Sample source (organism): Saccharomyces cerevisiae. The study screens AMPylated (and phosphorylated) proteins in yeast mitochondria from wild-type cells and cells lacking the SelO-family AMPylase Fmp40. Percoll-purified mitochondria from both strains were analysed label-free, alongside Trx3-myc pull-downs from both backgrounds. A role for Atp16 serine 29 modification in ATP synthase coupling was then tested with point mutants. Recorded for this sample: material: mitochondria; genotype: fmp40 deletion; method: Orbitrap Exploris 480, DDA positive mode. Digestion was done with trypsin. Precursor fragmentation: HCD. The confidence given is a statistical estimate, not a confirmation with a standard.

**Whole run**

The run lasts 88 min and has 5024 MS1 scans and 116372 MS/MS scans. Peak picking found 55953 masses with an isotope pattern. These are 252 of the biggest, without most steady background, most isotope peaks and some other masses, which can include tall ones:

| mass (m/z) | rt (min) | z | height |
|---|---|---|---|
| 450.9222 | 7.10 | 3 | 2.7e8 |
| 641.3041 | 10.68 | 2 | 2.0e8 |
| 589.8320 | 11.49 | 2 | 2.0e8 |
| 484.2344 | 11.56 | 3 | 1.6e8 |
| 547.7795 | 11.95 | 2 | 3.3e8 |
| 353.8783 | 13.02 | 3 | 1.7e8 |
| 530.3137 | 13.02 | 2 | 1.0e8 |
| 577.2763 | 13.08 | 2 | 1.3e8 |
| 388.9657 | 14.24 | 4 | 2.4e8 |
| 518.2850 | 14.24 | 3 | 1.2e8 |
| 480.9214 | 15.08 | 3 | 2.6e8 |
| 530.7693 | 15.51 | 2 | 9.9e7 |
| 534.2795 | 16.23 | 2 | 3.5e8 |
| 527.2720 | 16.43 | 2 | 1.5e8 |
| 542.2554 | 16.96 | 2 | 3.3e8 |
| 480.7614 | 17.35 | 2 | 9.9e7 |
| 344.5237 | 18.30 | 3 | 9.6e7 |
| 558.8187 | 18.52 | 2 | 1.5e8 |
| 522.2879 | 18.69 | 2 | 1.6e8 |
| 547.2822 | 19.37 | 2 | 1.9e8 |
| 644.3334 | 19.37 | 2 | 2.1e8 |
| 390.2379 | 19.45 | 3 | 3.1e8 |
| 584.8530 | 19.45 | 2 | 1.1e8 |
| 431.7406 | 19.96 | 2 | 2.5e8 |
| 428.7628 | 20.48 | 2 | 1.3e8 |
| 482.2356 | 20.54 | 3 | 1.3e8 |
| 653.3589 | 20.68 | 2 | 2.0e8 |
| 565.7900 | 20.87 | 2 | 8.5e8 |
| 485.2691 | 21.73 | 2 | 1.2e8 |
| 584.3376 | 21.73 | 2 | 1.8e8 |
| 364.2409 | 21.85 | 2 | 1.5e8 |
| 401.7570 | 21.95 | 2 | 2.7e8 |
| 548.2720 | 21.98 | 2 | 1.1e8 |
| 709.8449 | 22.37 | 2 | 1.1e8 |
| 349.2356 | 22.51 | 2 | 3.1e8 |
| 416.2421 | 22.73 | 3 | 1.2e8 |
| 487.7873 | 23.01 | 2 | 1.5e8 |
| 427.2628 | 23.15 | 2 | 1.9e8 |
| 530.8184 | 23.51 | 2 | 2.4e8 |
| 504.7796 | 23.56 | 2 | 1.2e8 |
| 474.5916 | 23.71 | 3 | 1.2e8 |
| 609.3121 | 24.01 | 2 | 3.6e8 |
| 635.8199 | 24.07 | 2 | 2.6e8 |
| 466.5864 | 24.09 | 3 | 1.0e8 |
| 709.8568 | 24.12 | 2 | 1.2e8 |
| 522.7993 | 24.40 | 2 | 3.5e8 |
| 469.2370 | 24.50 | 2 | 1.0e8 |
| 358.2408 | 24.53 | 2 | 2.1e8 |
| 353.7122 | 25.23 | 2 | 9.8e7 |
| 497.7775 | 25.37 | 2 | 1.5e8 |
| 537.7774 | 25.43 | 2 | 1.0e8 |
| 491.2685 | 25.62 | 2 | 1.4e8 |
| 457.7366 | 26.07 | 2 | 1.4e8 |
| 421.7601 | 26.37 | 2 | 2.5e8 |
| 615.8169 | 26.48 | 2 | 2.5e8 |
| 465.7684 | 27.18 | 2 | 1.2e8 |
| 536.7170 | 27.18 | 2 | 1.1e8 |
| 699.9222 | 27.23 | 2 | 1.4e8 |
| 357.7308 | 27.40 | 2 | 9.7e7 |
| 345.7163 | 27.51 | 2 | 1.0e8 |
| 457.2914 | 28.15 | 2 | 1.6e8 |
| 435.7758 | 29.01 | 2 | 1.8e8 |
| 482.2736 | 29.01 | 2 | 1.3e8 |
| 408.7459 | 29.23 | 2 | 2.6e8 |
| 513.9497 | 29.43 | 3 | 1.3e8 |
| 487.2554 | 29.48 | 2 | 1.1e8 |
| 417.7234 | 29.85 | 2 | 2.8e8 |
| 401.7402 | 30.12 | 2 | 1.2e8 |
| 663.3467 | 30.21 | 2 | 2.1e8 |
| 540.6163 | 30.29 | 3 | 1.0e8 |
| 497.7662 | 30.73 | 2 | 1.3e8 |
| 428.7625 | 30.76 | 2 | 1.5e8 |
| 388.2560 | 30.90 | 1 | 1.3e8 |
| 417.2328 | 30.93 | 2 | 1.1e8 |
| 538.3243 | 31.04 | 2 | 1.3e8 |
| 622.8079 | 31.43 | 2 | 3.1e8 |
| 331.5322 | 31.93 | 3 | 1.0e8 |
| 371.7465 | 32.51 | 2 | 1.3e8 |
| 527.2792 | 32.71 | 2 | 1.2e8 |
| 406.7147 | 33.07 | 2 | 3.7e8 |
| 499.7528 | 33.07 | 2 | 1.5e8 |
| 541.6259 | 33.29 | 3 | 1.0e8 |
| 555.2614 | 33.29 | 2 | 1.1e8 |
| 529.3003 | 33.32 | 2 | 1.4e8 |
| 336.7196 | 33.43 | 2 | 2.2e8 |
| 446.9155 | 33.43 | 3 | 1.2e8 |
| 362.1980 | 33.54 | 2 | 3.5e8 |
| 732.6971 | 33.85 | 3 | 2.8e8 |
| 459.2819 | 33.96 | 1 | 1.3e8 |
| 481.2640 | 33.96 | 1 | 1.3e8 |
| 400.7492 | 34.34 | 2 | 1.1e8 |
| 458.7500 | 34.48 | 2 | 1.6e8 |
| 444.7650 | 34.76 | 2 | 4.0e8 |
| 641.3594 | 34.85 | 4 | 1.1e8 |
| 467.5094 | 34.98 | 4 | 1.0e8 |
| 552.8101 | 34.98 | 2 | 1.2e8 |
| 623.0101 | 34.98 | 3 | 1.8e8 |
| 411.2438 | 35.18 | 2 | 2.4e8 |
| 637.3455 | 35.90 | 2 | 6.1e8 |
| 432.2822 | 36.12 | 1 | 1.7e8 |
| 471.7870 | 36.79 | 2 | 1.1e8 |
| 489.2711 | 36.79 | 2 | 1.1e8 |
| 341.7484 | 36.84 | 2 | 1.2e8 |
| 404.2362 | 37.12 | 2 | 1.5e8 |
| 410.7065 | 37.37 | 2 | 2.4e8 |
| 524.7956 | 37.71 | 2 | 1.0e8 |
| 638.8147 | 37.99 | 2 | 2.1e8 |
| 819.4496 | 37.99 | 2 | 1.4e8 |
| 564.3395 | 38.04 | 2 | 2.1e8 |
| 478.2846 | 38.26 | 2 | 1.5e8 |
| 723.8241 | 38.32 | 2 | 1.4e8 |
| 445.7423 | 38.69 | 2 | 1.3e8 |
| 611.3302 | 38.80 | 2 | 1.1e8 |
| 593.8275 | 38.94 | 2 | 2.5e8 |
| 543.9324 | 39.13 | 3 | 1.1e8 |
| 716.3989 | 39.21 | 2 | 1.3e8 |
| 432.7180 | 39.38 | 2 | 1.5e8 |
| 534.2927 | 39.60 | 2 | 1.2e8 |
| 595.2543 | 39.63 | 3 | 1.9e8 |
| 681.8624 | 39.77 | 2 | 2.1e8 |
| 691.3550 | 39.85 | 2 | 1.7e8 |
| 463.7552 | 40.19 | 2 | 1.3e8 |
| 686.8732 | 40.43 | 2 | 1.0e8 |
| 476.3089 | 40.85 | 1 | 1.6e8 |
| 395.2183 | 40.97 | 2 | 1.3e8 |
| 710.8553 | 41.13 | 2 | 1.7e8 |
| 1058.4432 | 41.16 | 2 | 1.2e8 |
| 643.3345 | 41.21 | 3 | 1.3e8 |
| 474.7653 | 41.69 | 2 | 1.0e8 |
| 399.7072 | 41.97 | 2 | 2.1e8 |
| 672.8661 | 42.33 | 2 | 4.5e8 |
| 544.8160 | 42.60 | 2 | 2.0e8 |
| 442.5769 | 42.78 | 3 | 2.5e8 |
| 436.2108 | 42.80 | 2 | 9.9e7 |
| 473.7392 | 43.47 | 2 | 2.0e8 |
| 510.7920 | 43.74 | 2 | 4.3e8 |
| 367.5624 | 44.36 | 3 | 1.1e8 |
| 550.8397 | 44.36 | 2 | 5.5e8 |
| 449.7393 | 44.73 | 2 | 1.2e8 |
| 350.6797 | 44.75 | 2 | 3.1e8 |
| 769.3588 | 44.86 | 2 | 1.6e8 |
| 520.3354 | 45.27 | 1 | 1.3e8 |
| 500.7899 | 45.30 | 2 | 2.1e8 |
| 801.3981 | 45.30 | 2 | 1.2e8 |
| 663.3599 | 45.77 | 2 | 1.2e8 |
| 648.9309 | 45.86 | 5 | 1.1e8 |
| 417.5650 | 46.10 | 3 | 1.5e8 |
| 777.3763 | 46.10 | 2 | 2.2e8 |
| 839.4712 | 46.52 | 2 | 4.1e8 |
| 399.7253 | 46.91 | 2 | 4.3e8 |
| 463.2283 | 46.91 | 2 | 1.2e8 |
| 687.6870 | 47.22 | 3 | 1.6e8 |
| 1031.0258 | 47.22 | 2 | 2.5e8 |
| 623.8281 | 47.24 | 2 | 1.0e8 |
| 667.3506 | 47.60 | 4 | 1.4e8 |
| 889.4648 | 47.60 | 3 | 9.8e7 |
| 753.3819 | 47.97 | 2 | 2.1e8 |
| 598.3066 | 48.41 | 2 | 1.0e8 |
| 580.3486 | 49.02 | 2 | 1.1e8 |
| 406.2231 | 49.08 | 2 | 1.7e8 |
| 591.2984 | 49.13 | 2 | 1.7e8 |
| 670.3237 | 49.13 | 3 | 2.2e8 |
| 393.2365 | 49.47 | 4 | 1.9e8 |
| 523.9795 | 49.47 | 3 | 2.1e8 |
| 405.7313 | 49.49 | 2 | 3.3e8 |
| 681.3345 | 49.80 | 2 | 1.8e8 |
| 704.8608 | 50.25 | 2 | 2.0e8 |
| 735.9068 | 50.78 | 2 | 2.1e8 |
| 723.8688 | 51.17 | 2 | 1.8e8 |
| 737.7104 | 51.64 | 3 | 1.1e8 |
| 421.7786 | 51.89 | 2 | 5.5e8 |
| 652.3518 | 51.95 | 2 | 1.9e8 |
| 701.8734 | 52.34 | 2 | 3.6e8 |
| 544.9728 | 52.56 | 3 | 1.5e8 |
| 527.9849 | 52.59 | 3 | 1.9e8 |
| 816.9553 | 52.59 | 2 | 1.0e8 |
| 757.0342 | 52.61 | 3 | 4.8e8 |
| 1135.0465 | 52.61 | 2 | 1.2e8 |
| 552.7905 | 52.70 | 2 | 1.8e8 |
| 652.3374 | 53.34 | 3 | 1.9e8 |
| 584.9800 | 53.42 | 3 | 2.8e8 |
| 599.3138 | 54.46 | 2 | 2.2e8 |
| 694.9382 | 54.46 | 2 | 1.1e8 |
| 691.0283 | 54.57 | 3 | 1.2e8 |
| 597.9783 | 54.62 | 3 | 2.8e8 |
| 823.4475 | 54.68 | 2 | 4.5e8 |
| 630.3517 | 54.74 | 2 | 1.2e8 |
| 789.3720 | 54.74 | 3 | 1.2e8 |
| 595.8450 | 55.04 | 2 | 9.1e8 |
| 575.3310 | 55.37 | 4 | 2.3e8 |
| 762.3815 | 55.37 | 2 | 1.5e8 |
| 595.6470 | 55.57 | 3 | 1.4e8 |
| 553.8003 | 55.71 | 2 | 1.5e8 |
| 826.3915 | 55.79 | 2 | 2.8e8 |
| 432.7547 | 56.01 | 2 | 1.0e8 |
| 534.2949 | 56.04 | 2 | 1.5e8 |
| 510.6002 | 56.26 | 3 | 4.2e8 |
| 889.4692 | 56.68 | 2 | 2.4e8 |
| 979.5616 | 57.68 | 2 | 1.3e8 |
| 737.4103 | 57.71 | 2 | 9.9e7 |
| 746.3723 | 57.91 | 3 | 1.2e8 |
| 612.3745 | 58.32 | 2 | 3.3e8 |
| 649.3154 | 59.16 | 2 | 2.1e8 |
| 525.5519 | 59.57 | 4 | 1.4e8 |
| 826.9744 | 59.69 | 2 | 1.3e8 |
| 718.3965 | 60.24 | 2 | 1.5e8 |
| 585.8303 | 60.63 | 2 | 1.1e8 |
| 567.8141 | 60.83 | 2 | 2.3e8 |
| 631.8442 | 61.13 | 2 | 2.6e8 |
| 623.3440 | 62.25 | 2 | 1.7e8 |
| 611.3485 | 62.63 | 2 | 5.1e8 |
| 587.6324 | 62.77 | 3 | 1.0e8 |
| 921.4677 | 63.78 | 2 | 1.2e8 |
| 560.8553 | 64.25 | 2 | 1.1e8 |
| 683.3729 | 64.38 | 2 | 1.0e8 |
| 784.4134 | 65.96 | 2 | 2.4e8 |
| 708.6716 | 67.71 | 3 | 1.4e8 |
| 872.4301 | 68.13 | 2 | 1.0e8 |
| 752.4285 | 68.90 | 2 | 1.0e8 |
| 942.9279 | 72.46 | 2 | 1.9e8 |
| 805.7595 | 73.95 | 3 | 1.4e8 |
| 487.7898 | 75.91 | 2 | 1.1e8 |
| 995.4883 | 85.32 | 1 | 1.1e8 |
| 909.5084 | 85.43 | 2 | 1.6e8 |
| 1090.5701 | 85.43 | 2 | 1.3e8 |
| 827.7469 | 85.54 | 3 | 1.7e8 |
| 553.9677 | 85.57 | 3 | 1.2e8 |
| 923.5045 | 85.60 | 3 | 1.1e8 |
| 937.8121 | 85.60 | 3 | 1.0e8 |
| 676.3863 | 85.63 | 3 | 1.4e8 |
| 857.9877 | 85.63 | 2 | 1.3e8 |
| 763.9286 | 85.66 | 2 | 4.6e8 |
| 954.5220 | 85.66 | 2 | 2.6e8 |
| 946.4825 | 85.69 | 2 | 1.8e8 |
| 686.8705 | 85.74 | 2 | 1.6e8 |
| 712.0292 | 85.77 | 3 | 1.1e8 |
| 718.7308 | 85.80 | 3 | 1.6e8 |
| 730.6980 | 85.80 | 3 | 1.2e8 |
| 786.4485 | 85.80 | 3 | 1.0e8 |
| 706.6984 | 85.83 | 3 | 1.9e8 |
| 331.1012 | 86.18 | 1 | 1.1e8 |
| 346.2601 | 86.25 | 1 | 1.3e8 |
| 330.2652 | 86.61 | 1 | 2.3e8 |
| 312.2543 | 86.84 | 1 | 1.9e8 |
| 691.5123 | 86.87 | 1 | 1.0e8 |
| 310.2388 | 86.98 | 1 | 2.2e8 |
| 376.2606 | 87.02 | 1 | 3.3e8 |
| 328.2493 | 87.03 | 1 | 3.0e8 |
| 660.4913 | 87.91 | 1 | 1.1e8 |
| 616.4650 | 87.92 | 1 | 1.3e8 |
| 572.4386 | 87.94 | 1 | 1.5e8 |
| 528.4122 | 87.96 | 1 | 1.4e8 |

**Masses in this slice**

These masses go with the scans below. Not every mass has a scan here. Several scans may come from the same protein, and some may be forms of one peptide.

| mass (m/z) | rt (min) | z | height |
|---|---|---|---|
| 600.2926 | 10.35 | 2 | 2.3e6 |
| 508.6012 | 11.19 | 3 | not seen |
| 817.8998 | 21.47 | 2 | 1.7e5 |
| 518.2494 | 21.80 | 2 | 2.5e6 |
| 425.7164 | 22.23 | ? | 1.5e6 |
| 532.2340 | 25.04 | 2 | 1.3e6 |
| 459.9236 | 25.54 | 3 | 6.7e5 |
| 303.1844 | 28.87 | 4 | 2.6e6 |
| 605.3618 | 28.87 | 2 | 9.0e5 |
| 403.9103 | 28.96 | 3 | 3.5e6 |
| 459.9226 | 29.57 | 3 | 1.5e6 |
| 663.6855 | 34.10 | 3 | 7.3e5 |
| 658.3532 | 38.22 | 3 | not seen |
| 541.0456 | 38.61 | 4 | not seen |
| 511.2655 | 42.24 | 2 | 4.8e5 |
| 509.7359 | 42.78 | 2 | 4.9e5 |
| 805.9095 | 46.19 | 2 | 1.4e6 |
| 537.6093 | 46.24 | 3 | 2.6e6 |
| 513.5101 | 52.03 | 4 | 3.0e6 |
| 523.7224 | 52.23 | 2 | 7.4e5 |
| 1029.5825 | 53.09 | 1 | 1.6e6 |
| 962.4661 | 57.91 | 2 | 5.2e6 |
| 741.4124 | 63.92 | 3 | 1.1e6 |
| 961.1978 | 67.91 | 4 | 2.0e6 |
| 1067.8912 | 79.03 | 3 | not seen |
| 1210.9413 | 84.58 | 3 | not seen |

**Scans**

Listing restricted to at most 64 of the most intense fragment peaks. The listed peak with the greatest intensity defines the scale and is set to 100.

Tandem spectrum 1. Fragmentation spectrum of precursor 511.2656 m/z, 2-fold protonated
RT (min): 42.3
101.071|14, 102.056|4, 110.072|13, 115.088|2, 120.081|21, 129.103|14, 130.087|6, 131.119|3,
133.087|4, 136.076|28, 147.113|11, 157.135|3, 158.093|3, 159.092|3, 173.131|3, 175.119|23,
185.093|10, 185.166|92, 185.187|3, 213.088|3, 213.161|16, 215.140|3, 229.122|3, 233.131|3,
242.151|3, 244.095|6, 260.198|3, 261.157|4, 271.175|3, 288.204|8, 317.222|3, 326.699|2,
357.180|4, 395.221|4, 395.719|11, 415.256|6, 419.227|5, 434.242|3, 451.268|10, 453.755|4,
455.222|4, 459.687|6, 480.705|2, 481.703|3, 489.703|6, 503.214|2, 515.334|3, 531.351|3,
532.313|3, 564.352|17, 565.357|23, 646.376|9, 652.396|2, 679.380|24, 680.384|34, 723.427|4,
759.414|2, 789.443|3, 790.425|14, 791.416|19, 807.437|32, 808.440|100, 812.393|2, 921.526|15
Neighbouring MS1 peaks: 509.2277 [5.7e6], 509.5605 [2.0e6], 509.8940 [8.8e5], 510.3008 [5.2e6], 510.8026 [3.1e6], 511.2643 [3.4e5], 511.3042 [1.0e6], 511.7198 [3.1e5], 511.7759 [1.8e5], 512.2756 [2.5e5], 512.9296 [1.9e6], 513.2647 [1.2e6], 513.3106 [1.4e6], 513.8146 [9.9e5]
Putative peptide: DPYDTLGLK 90%
Identified fragments: 129.103 is y(1)-18; 130.087 is y(1)-17; 136.076 is Y immonium; 147.113 is y(1); 185.093 is a(2); 213.088 is b(2); 260.198 is y(2); 317.222 is y(3); 453.755 is y(8)(2+); 531.351 is y(5); 646.376 is y(6); 791.416 is y(7)-18

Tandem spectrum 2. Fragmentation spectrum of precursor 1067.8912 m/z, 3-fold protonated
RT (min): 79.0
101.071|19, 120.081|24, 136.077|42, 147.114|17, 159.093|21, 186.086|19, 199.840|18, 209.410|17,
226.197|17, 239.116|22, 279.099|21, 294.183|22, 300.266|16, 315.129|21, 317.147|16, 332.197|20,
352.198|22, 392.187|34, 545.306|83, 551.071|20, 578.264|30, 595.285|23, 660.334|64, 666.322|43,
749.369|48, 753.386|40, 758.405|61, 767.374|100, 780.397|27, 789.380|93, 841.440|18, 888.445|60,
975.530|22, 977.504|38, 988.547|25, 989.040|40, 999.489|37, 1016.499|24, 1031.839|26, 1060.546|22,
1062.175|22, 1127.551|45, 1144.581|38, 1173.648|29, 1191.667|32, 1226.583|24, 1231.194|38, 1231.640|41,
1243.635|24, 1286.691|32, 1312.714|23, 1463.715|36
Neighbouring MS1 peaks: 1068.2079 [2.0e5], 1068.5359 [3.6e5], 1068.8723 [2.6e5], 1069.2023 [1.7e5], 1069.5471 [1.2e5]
Putative peptide: YDIWYDKEIPITTAALGGTVTIPTVEGQK plus a sodium ion in place of a proton (+21.982 Da), site not determined 40%
Identified fragments: 101.071 is Q immonium; 136.077 is Y immonium; 147.114 is y(1); 159.093 is W immonium; 279.099 is b(2); 332.197 is y(3); 392.187 is b(3); 578.264 is b(4); 666.322 is y(6)-17; 780.397 is y(7); 977.504 is y(9)-17; 988.547 is y(20)(2+); 989.040 is y(20)(2+) isotope; 1173.648 is y(23)(2+); 1226.583 is b(9); 1231.194 is y(24)(2+); 1312.714 is y(25)(2+)

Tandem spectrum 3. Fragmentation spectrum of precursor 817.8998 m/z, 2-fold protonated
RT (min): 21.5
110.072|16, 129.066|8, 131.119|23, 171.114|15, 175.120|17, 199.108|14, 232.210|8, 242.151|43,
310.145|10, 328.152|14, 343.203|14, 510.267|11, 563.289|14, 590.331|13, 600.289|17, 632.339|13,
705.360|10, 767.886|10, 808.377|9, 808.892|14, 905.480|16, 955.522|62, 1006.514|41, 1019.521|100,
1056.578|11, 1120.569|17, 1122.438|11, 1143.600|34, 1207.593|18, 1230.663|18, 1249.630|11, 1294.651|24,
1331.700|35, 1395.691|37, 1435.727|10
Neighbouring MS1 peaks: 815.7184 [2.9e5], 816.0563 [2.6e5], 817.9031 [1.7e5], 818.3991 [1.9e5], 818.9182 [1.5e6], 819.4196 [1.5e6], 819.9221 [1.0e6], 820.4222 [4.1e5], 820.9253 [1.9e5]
Putative peptide: TPEYHTTVDLSQSR picked at isotope +1 99%
Identified fragments: 110.072 is H immonium; 171.114 is a(2); 175.120 is y(1); 199.108 is b(2); 310.145 is b(3)-18; 328.152 is b(3); 563.289 is y(10)-18(2+); 590.331 is y(5); 705.360 is y(6); 808.377 is parent-18(2+); 808.892 is parent-17(2+); 905.480 is y(8); 1006.514 is y(9); 1143.600 is y(10)

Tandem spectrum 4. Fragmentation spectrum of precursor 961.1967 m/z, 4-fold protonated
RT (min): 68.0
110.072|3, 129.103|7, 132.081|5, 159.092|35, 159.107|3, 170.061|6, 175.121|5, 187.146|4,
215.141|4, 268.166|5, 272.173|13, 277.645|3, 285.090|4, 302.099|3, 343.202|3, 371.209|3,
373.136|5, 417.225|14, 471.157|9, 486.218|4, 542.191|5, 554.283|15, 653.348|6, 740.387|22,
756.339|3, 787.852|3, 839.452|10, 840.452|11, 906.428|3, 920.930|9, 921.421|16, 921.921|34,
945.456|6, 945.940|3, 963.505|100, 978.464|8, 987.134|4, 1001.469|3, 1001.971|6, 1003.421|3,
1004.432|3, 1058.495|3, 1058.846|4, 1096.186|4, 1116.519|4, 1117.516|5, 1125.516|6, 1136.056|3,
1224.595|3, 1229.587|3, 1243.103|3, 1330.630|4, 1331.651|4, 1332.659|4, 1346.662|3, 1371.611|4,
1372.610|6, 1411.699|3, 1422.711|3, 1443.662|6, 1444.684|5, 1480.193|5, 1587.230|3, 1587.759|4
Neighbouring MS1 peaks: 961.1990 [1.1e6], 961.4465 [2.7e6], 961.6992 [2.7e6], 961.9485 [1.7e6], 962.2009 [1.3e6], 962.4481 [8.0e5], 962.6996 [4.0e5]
Putative peptide: not identified

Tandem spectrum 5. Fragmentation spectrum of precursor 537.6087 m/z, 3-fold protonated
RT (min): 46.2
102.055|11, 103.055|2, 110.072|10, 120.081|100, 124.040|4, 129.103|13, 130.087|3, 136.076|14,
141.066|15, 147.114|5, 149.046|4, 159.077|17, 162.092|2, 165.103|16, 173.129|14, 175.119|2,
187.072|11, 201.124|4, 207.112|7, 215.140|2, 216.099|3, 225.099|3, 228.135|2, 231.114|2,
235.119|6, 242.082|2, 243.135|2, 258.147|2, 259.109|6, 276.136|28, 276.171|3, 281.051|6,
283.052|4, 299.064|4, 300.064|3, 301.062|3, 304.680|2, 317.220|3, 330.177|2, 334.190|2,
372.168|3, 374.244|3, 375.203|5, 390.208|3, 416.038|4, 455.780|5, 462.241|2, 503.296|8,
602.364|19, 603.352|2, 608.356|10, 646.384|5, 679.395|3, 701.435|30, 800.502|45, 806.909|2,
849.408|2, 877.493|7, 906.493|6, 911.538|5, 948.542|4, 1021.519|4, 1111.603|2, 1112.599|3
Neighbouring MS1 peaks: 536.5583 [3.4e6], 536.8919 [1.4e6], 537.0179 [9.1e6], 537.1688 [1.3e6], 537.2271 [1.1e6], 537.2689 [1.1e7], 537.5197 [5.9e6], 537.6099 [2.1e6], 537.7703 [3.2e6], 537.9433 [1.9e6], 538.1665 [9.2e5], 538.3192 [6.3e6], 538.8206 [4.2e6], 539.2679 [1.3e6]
Against scan 1, the neutral mass is about 589.29 Da heavier. Shared peaks include scan 1's y(1), y(3) and y(6).
Putative peptide: NEAFKDPYDTLGLK 70%
Identified fragments: 102.055 is E immonium; 120.081 is F immonium; 129.103 is y(1)-18; 130.087 is y(1)-17; 136.076 is Y immonium; 147.114 is y(1); 216.099 is a(2); 317.220 is y(3); 646.384 is y(6); 906.493 is y(8); 1021.519 is y(9)

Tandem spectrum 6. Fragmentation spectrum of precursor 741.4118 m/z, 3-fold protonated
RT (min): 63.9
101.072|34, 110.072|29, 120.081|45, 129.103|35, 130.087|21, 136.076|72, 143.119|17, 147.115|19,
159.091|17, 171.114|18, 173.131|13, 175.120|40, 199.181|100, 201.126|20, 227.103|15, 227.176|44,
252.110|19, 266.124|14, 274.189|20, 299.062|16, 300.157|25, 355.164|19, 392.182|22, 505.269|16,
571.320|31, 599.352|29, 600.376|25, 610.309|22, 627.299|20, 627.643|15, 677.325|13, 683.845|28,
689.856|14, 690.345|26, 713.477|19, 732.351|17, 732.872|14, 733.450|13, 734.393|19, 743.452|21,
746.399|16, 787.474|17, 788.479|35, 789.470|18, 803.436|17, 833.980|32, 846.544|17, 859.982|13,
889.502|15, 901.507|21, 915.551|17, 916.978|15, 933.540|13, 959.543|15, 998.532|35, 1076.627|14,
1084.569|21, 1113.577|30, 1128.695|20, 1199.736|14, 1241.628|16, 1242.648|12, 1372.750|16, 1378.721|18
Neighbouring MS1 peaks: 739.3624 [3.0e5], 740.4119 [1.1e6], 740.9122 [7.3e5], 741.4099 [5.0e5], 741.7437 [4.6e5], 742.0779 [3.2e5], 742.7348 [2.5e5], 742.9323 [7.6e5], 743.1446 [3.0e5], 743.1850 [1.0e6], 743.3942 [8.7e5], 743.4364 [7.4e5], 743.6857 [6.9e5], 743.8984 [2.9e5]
Putative peptide: LLYDIILHQHELYPEVAR 90%
Identified fragments: 101.072 is Q immonium; 110.072 is H immonium; 136.076 is Y immonium; 175.120 is y(1); 199.181 is a(2); 227.176 is b(2); 300.157 is int(EVA); 392.182 is int(LYD); 505.269 is b(4); 571.320 is y(5); 689.856 is y(11)(2+); 734.393 is y(6); 746.399 is y(12)(2+); 916.978 is y(15)(2+); 998.532 is y(16)(2+); 1113.577 is y(9); 1241.628 is y(10); 1378.721 is y(11)

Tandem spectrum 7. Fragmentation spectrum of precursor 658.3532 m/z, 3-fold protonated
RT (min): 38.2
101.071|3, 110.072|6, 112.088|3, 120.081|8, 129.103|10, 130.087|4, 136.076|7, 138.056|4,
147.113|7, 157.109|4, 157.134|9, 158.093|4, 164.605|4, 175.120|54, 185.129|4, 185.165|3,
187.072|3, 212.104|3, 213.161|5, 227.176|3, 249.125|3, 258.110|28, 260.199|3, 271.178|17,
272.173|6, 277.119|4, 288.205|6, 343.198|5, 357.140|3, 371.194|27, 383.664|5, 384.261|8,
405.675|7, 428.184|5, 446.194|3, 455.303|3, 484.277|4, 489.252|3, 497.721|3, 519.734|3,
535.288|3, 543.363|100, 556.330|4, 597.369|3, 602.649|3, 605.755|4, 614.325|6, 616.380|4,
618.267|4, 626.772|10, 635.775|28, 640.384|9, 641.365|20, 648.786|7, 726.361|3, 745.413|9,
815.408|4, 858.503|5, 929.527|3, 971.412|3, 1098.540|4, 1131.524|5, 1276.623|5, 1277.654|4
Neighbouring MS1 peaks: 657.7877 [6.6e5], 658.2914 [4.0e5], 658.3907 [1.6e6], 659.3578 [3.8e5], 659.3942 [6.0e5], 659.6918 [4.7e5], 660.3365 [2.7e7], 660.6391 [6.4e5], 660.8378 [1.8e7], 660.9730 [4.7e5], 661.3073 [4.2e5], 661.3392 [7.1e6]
Putative peptide: KTMQPGTAAGTAINEEILK 90%
Identified fragments: 101.071 is Q immonium; 129.103 is y(1)-18; 130.087 is y(1)-17; 147.113 is y(1); 260.199 is y(2); 489.252 is b(4); 726.361 is b(7)-18; 745.413 is y(6); 815.408 is b(8); 858.503 is y(7); 929.527 is y(8); 1098.540 is b(12)-17

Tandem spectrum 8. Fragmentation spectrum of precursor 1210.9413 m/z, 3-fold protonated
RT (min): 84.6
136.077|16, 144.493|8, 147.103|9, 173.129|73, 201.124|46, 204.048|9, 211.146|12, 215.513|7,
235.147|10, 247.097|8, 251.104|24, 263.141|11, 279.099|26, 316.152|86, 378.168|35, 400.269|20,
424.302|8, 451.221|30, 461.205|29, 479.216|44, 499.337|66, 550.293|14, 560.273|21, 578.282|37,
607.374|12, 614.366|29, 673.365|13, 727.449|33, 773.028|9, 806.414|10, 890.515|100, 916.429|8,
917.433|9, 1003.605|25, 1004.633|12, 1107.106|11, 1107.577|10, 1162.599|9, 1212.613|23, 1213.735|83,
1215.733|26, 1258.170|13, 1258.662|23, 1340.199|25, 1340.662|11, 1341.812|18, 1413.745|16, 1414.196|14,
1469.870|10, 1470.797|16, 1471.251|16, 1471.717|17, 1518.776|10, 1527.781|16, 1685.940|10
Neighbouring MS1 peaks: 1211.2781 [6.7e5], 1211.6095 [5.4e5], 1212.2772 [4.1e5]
Putative peptide: TVDYVIDFYSTDLNDANSQQQPLIYLDVRPK 90%
Identified fragments: 136.077 is Y immonium; 173.129 is a(2); 201.124 is b(2); 211.146 is int(PL); 235.147 is int(YV-28); 251.104 is int(YS); 263.141 is int(YV); 279.099 is int(DY); 316.152 is b(3); 378.168 is int(VDY); 400.269 is y(3); 451.221 is a(4); 461.205 is b(4)-18; 479.216 is b(4); 499.337 is y(4); 550.293 is a(5); 560.273 is b(5)-18; 578.282 is b(5); 607.374 is y(10)(2+); 614.366 is y(5); 673.365 is b(6)-18; 727.449 is y(6); 890.515 is y(7); 1003.605 is y(8); 1213.735 is y(10); 1341.812 is y(11); 1469.870 is y(12); 1518.776 is y(26)-17(2+)

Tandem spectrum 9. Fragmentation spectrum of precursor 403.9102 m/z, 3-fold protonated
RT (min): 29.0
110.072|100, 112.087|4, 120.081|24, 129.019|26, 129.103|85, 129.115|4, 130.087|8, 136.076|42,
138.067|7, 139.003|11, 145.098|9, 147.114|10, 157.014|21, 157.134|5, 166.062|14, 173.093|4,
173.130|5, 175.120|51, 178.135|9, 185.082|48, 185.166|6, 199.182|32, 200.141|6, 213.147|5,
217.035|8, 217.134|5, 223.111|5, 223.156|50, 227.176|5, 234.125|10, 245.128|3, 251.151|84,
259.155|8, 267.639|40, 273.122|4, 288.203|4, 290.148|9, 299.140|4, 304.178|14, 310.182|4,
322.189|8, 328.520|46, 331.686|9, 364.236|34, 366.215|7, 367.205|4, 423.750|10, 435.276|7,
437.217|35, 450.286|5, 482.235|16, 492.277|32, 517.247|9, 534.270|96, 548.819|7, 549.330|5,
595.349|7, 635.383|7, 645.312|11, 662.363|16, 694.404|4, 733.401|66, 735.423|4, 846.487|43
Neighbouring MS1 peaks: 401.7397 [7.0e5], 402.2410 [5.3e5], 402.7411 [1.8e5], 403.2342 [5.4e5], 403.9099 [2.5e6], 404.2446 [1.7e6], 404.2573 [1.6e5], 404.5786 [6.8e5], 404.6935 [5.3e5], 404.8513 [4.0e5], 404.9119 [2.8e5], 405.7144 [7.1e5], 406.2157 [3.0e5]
Putative peptide: ILHLAKPFDR 99%
Identified fragments: 110.072 is H immonium; 112.087 is R-17 immonium; 120.081 is F immonium; 129.115 is R immonium; 175.120 is y(1); 199.182 is a(2); 200.141 is int(AK); 217.134 is int(PF-28); 223.156 is int(LH-28); 227.176 is b(2); 245.128 is int(PF); 251.151 is int(LH); 267.639 is y(4)(2+); 273.122 is y(2)-17; 290.148 is y(2); 322.189 is int(HLA); 328.520 is y(8)(3+); 331.686 is y(5)(2+); 364.236 is b(3); 366.215 is y(9)(3+); 367.205 is y(6)(2+); 423.750 is y(7)(2+); 435.276 is int(LHLA); 437.217 is y(3); 450.286 is int(HLAK); 492.277 is y(8)(2+); 517.247 is y(4)-17; 534.270 is y(4); 548.819 is y(9)(2+); 662.363 is y(5); 733.401 is y(6); 846.487 is y(7)

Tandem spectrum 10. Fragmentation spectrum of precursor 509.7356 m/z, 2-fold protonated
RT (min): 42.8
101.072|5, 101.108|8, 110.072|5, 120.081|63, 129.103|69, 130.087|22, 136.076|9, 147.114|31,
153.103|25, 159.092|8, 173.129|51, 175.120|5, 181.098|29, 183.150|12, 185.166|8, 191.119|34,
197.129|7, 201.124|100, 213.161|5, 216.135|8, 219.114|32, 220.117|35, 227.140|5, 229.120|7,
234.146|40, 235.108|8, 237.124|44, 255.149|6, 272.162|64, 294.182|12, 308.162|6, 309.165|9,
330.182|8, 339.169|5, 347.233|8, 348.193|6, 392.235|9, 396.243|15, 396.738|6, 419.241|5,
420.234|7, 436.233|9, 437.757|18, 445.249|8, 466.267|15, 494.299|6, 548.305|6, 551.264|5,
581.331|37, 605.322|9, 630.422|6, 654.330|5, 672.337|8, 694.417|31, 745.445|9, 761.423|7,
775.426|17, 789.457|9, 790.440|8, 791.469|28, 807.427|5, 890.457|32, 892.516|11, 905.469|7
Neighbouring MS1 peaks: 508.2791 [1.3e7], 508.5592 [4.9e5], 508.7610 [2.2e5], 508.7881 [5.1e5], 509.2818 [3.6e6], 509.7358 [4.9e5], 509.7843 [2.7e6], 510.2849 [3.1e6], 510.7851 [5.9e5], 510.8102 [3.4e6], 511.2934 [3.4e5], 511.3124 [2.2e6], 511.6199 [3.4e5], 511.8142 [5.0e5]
Putative peptide: (pyro)-QLNEDGFGR 90%
Identified fragments: 101.072 is Q immonium; 120.081 is F immonium; 175.120 is y(1); 197.129 is a(2); 339.169 is b(3); 436.233 is y(4); 551.264 is y(5)

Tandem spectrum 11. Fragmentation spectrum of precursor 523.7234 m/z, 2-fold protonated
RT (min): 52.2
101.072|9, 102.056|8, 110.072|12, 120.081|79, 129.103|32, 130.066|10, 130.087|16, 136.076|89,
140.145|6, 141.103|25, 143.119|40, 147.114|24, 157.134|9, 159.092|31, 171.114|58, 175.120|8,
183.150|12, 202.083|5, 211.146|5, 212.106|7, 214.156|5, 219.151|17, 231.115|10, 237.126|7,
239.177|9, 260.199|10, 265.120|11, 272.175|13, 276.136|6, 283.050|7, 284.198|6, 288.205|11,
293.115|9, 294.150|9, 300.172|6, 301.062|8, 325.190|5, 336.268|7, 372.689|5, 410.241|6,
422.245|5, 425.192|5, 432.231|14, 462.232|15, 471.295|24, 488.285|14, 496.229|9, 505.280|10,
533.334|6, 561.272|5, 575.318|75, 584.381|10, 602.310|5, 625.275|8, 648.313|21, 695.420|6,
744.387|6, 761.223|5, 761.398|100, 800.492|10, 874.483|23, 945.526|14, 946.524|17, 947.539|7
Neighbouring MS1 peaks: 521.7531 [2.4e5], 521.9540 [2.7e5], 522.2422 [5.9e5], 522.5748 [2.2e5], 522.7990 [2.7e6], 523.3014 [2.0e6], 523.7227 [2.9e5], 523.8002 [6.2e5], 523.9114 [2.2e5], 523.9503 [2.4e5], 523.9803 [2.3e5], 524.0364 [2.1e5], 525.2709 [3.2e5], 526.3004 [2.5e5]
Putative peptide: (pyro)-QFYEAMM(ox)K 98%
Identified fragments: 101.072 is Q immonium; 102.056 is E immonium; 120.081 is F immonium; 129.103 is y(1)-18; 130.087 is y(1)-17; 136.076 is Y immonium; 147.114 is y(1); 231.115 is a(2); 294.150 is y(2); 425.192 is y(3); 432.231 is y(4)-64; 496.229 is y(4); 561.272 is y(5)-64; 625.275 is y(5)
Looks chimeric with: VAIWSAERI [z=2] - 171.114 is b(2); 284.198 is b(3); 288.205 is y(2); 488.285 is y(4); 575.318 is y(5); 761.398 is y(6); 874.483 is y(7); 945.526 is y(8)

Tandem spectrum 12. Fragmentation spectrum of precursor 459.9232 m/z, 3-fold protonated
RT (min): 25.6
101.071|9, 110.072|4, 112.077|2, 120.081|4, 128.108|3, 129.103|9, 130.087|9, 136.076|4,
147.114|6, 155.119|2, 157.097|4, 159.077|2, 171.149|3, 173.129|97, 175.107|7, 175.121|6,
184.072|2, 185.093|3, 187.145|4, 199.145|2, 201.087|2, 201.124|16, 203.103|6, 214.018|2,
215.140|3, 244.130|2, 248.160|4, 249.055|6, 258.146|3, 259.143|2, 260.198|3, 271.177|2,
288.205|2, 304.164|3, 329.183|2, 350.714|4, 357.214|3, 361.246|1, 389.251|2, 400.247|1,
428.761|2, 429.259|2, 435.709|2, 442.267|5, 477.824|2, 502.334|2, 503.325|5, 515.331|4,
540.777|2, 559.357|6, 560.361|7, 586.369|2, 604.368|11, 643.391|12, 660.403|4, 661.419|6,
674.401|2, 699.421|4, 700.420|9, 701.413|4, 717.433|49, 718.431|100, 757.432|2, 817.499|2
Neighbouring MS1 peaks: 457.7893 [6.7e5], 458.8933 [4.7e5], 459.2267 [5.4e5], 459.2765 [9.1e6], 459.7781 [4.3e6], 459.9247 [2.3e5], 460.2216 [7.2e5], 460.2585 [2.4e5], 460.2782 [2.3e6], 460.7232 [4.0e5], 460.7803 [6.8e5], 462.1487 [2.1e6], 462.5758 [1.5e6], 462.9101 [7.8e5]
Putative peptide: VVVPLHN(deam)SINER 20%; or YRPIITNNSATK 10%; or VVVPLHNSIN(deam)ER 10%
Identified fragments, taking the likeliest candidate: 110.072 is H immonium; 171.149 is a(2); 175.121 is y(1); 199.145 is b(2); 304.164 is y(2); 435.709 is y(7)(2+); 540.777 is y(9)(2+)

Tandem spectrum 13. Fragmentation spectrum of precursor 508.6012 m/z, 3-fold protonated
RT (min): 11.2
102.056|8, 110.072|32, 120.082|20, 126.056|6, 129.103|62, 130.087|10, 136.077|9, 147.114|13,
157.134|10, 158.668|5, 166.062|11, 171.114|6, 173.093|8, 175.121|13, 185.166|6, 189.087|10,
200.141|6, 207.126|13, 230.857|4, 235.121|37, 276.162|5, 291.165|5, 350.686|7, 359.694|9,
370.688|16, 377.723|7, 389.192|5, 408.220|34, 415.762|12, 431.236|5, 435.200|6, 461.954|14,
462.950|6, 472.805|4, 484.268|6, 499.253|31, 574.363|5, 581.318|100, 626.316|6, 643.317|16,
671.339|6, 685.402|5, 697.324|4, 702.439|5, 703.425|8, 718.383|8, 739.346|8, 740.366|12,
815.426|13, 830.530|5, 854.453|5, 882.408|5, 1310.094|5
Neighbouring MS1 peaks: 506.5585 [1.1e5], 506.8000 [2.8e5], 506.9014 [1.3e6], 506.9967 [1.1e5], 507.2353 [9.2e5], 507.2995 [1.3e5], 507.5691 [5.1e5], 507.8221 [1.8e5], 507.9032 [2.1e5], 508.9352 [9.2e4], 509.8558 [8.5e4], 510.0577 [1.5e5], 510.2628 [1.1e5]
Putative peptide: unidentified

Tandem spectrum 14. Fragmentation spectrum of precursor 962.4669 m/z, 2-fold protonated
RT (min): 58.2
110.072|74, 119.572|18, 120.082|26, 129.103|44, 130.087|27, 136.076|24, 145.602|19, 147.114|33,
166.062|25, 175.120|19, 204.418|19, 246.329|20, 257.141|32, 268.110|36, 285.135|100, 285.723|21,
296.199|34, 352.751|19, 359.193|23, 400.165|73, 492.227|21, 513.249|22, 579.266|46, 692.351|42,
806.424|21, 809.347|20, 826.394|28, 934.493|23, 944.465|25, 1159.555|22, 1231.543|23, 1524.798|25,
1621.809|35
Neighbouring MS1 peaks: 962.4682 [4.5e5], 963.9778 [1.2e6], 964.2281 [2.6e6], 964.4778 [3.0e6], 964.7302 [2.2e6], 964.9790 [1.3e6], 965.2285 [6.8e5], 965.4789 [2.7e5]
Putative peptide: FHDLQNAYEILSDETK picked at isotope +1 99%
Identified fragments: 110.072 is H immonium; 120.082 is F immonium; 129.103 is y(1)-18; 130.087 is y(1)-17; 136.076 is Y immonium; 147.114 is y(1); 257.141 is a(2); 285.135 is b(2); 359.193 is y(3)-18; 400.165 is b(3); 492.227 is y(4); 513.249 is b(4); 579.266 is y(5); 692.351 is y(6); 826.394 is b(7)

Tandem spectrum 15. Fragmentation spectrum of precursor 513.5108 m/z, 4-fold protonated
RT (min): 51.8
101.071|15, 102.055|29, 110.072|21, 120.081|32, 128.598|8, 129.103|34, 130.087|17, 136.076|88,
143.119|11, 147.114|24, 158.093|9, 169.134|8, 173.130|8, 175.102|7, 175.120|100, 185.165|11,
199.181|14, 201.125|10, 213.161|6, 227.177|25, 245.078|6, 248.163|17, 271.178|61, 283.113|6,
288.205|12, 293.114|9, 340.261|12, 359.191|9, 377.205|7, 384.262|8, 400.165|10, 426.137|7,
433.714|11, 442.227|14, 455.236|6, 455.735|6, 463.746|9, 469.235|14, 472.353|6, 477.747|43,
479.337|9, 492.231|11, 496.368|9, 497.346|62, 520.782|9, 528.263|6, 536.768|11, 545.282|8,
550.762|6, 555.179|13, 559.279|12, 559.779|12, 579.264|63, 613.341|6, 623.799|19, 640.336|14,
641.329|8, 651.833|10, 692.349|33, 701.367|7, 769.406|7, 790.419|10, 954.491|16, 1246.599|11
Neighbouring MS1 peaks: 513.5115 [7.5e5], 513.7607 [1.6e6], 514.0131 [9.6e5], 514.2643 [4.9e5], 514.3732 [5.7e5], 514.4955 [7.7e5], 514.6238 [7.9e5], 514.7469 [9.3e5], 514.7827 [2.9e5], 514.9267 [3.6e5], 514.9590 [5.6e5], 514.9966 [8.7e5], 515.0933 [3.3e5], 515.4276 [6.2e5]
Putative peptide: KFHDLQNAYEILSDETK 99%
Identified fragments: 101.071 is Q immonium; 102.055 is E immonium; 110.072 is H immonium; 120.081 is F immonium; 129.103 is y(1)-18; 130.087 is y(1)-17; 136.076 is Y immonium; 147.114 is y(1); 173.130 is int(LS-28); 199.181 is int(IL-28); 201.125 is int(LS); 227.177 is int(IL); 245.078 is int(DE); 248.163 is y(2); 293.114 is int(YE); 359.191 is y(3)-18; 377.205 is y(3); 400.165 is int(FHD); 433.714 is b(7)-17(2+); 442.227 is b(7)(2+); 469.235 is b(8)-17(2+); 477.747 is b(8)(2+); 492.231 is y(4); 528.263 is b(4); 550.762 is b(9)-17(2+); 559.279 is b(9)(2+); 559.779 is b(9)(2+) isotope; 579.264 is y(5); 623.799 is b(10)(2+); 692.349 is y(6); 769.406 is b(6); 954.491 is b(8); 1246.599 is b(10)

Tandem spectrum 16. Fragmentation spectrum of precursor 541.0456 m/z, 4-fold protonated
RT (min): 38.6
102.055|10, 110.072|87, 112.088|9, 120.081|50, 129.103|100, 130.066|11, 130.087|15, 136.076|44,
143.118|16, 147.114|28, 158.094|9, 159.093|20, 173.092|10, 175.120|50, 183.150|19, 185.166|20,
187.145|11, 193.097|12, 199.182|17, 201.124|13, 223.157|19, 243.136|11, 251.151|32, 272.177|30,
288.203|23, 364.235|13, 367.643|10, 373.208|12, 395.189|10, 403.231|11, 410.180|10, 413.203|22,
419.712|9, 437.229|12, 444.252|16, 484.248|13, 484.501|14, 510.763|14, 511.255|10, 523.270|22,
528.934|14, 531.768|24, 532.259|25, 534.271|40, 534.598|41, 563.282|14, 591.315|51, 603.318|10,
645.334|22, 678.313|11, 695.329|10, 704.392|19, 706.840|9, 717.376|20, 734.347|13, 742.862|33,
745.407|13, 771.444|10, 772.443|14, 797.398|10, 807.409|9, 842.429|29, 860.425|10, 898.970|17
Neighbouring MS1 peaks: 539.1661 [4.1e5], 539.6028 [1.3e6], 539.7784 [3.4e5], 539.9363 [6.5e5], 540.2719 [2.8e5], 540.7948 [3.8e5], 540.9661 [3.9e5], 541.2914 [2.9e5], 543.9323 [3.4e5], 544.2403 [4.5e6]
Putative peptide: ILHLAKPFDRHDWQIDR picked at isotope +1 99%
Identified fragments: 110.072 is H immonium; 112.088 is R-17 immonium; 120.081 is F immonium; 158.094 is y(1)-17; 159.093 is W immonium; 175.120 is y(1); 199.182 is a(2); 364.235 is b(3); 403.231 is y(3); 563.282 is y(8)(2+); 645.334 is y(15)(3+); 717.376 is y(5); 734.347 is y(11)-17(2+); 742.862 is y(11)(2+); 842.429 is y(13)(2+); 898.970 is y(14)(2+)

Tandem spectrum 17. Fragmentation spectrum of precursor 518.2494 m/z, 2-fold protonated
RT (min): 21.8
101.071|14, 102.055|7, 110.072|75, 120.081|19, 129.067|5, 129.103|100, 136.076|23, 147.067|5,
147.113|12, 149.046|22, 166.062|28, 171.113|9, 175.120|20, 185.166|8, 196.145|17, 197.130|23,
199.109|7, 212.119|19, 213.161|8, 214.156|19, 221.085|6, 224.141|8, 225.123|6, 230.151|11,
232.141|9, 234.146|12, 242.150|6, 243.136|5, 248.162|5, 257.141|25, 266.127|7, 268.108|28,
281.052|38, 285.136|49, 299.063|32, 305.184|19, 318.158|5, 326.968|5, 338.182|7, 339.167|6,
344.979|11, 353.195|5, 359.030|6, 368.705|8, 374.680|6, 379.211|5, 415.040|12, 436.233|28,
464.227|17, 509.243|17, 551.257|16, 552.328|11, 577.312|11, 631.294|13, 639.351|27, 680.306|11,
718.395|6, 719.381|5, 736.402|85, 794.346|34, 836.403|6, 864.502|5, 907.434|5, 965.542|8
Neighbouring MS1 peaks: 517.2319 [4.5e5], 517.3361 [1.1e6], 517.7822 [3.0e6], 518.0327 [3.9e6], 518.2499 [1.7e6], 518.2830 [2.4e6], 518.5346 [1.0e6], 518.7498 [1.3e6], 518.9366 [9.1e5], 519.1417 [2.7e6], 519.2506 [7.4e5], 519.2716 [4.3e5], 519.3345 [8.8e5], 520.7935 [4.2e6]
Against scan 10, the neutral mass is about 17.03 Da heavier. The peaks in common include scan 10's y(1), y(4) and y(5).
Putative peptide: QLNEDGFGR 99%
Identified fragments: 101.071 is a(1); 102.055 is E immonium; 120.081 is F immonium; 175.120 is y(1); 214.156 is a(2); 224.141 is b(2)-18; 225.123 is b(2)-17; 232.141 is y(2); 242.150 is b(2); 338.182 is b(3)-18; 339.167 is b(3)-17; 379.211 is y(3); 436.233 is y(4); 509.243 is parent-18(2+); 551.257 is y(5); 680.306 is y(6); 794.346 is y(7); 907.434 is y(8)
Looks chimeric with: FHPTHQIIETKPSTLYR [z=4] - 285.136 is b(2); 639.351 is y(5); 736.402 is y(6); 864.502 is y(7); 965.542 is y(8)

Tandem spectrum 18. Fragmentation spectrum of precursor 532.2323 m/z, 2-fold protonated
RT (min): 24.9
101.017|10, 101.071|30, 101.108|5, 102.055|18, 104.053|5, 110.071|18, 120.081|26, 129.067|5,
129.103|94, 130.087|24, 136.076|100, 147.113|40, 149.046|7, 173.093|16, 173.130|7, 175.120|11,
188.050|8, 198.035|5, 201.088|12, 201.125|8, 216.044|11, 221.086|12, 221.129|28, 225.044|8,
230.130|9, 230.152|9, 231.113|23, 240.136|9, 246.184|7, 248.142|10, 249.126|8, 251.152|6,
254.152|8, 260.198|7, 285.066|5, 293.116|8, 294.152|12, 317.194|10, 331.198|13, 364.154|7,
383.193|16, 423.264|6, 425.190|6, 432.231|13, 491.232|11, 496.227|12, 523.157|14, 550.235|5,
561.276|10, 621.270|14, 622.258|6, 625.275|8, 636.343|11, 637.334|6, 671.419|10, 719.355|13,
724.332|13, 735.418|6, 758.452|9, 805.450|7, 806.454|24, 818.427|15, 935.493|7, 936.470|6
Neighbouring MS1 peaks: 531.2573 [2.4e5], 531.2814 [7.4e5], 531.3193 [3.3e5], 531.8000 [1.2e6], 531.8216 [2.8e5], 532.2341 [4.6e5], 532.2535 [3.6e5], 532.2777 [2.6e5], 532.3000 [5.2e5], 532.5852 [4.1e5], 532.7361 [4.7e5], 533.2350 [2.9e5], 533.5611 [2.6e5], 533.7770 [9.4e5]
Compared with scan 11, the neutral mass is about 17.02 Da heavier. Recurring here: that scan's y(1), y(2), y(3), y(4) and y(5).
Putative peptide: QFYEAMM(ox)K 85%
Identified fragments: 101.071 is a(1); 101.108 is K immonium; 102.055 is E immonium; 104.053 is M immonium; 120.081 is F immonium; 129.103 is y(1)-18; 130.087 is y(1)-17; 136.076 is Y immonium; 147.113 is y(1); 230.152 is y(2)-64; 248.142 is a(2); 294.152 is y(2); 364.154 is int(YEA); 425.190 is y(3); 432.231 is y(4)-64; 496.227 is y(4); 550.235 is b(4)-18; 561.276 is y(5)-64; 621.270 is b(5)-18; 622.258 is b(5)-17; 625.275 is y(5); 724.332 is y(6)-64

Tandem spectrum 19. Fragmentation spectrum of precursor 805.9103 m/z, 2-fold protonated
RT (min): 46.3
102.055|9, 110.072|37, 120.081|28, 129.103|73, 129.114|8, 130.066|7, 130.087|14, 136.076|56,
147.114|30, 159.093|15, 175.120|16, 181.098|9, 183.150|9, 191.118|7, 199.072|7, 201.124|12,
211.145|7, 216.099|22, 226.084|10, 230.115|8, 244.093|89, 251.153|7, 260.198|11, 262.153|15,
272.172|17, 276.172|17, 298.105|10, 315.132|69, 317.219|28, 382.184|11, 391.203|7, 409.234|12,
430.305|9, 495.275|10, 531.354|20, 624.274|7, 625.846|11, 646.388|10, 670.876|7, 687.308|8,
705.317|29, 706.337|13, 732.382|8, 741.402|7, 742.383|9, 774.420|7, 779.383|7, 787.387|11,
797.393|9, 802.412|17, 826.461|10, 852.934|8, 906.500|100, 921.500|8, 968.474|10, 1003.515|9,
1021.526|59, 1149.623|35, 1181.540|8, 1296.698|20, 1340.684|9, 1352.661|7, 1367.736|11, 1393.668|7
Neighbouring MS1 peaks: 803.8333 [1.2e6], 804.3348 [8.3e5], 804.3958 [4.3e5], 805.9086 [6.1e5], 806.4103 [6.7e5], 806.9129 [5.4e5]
Against scan 1, this peptide measures about 589.29 Da heavier. The peaks in common include scan 1's y(1), y(2), y(3), y(5) and y(6).
Putative peptide: NEAFKDPYDTLGLK 99%
Identified fragments: 102.055 is E immonium; 120.081 is F immonium; 129.103 is y(1)-18; 130.087 is y(1)-17; 136.076 is Y immonium; 147.114 is y(1); 216.099 is a(2); 226.084 is b(2)-18; 244.093 is b(2); 260.198 is y(2); 276.172 is int(FK); 298.105 is b(3)-17; 315.132 is b(3); 317.219 is y(3); 391.203 is int(FKD); 430.305 is y(4); 531.354 is y(5); 646.388 is y(6); 687.308 is b(6)-18; 797.393 is parent-17(2+); 906.500 is y(8); 1003.515 is y(9)-18; 1021.526 is y(9); 1149.623 is y(10); 1296.698 is y(11); 1367.736 is y(12)

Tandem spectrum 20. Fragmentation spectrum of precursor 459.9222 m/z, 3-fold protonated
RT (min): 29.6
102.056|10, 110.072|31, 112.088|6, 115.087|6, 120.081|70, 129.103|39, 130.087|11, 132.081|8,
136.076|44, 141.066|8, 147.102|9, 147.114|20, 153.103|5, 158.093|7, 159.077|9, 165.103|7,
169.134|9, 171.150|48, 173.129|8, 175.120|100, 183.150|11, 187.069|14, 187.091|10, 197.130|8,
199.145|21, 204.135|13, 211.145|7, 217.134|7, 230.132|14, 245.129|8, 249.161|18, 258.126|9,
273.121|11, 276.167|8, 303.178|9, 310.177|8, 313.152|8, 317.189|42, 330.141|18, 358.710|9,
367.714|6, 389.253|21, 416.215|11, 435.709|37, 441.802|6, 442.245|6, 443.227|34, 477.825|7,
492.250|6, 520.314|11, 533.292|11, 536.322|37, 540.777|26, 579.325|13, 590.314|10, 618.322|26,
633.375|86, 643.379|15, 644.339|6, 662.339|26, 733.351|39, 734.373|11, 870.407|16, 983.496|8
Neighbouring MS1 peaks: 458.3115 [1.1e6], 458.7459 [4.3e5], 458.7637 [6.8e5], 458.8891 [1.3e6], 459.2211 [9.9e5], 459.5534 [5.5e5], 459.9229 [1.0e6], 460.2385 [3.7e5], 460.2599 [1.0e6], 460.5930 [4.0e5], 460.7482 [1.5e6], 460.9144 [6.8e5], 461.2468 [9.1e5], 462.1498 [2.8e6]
Putative peptide: VVVPLHN(deam)SINER 98%
Identified fragments: 102.056 is E immonium; 110.072 is H immonium; 112.088 is R-17 immonium; 158.093 is y(1)-17; 171.150 is a(2); 175.120 is y(1); 199.145 is b(2); 435.709 is y(7)(2+); 492.250 is y(8)(2+); 540.777 is y(9)(2+); 590.314 is y(10)(2+); 618.322 is y(5); 733.351 is y(6); 870.407 is y(7); 983.496 is y(8)

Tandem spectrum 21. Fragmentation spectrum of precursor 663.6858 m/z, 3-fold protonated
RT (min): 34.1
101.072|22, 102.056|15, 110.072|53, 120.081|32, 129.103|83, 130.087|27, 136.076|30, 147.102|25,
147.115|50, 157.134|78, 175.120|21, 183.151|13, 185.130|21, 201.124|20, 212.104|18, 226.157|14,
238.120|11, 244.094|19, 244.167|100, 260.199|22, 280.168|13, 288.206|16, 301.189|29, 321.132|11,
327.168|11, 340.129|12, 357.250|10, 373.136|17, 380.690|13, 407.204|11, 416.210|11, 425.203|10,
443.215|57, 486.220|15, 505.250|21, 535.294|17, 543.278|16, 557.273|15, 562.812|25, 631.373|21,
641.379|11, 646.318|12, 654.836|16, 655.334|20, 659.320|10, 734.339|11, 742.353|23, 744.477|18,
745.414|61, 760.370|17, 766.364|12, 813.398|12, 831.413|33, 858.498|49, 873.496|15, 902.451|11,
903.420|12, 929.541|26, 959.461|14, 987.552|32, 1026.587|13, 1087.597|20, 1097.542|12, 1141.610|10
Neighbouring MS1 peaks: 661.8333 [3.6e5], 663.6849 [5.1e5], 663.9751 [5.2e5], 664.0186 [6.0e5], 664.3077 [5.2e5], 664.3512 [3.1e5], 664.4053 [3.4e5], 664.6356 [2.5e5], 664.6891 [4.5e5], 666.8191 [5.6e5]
Compared with scan 7, the neutral mass is about 16.00 Da heavier. Recurring here: that scan's y(1), y(2), y(6), y(7) and y(8). Shifted by that mass: scan 7's b(4) to 505.250, b(8) to 831.413.
Putative peptide: KTM(ox)QPGTAAGTAINEEILK 99%
Identified fragments: 101.072 is Q immonium; 102.056 is E immonium; 129.103 is y(1)-18; 130.087 is y(1)-17; 147.115 is y(1); 260.199 is y(2); 327.168 is int(PGTA); 373.136 is int(NEE); 380.690 is b(7)(2+); 407.204 is b(8)-18(2+); 416.210 is b(8)(2+); 443.215 is b(9)-17(2+); 486.220 is int(INEE); 505.250 is b(4); 535.294 is y(10)-18(2+); 557.273 is b(12)-18(2+); 631.373 is y(5); 659.320 is b(6); 742.353 is b(7)-18; 745.414 is y(6); 760.370 is b(7); 813.398 is b(8)-18; 831.413 is b(8); 858.498 is y(7); 902.451 is b(9); 929.541 is y(8); 959.461 is b(10); 1087.597 is y(10); 1141.610 is y(11)-17

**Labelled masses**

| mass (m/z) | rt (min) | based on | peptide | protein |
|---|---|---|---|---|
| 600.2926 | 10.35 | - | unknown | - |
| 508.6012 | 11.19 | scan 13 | unknown | - |
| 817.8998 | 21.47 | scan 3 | TPEYHTTVDLSQSR picked at isotope +1 | CYT2 |
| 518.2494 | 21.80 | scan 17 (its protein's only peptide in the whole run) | QLNEDGFGR | YKL018C-A (rests on one peptide) |
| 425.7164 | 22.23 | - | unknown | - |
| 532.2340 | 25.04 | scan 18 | QFYEAMM(ox)K | CYT2 |
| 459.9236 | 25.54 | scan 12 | VVVPLHN(deam)SINER (only a guess) | CYT2, if the peptide is right |
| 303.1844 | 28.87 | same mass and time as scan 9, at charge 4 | ILHLAKPFDR | CYT2 |
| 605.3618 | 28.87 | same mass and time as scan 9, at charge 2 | ILHLAKPFDR | CYT2 |
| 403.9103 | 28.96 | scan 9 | ILHLAKPFDR | CYT2 |
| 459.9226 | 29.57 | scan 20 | VVVPLHN(deam)SINER | CYT2 |
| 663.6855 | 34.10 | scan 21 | KTM(ox)QPGTAAGTAINEEILK | MDJ1 |
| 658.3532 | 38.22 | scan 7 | KTMQPGTAAGTAINEEILK | MDJ1 |
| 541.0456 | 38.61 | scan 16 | ILHLAKPFDRHDWQIDR picked at isotope +1 | CYT2 |
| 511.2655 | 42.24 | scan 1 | DPYDTLGLK | MDJ1 |
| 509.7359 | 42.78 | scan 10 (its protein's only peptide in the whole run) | (pyro)-QLNEDGFGR | YKL018C-A (rests on one peptide) |
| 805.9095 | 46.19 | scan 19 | NEAFKDPYDTLGLK | MDJ1 |
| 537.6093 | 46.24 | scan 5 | NEAFKDPYDTLGLK (uncertain) | MDJ1, if the peptide is right |
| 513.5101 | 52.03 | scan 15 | KFHDLQNAYEILSDETK | MDJ1 |
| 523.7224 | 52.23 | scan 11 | (pyro)-QFYEAMM(ox)K | CYT2 |
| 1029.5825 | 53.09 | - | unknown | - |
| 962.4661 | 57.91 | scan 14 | FHDLQNAYEILSDETK picked at isotope +1 | MDJ1 |
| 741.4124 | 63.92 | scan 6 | LLYDIILHQHELYPEVAR | ATP22 |
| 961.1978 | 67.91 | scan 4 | unknown | - |
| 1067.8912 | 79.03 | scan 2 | YDIWYDKEIPITTAALGGTVTIPTVEGQK plus a sodium ion in place of a proton (+21.982 Da), site not determined (only a guess) | MDJ1, if the peptide is right |
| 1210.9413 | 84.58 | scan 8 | TVDYVIDFYSTDLNDANSQQQPLIYLDVRPK | CYT2 |

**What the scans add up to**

- Scans 1, 7, 14, 15, 19 and 21: 5 peptides of DnaJ homolog 1, mitochondrial (MDJ1, P35191). These scans cover residues 56-69, 101-117 and 455-473 of its 511 residues. Scans 2 and 5 may belong here too.
- Scans 3, 8, 9, 11, 16, 18 and 20: 6 peptides of Holocytochrome-c1 synthase (CYT2, Q00873). These scans cover residues 51-64, 85-92, 104-115, 157-173 and 177-207 of its 224 residues. Scan 12 may belong here too.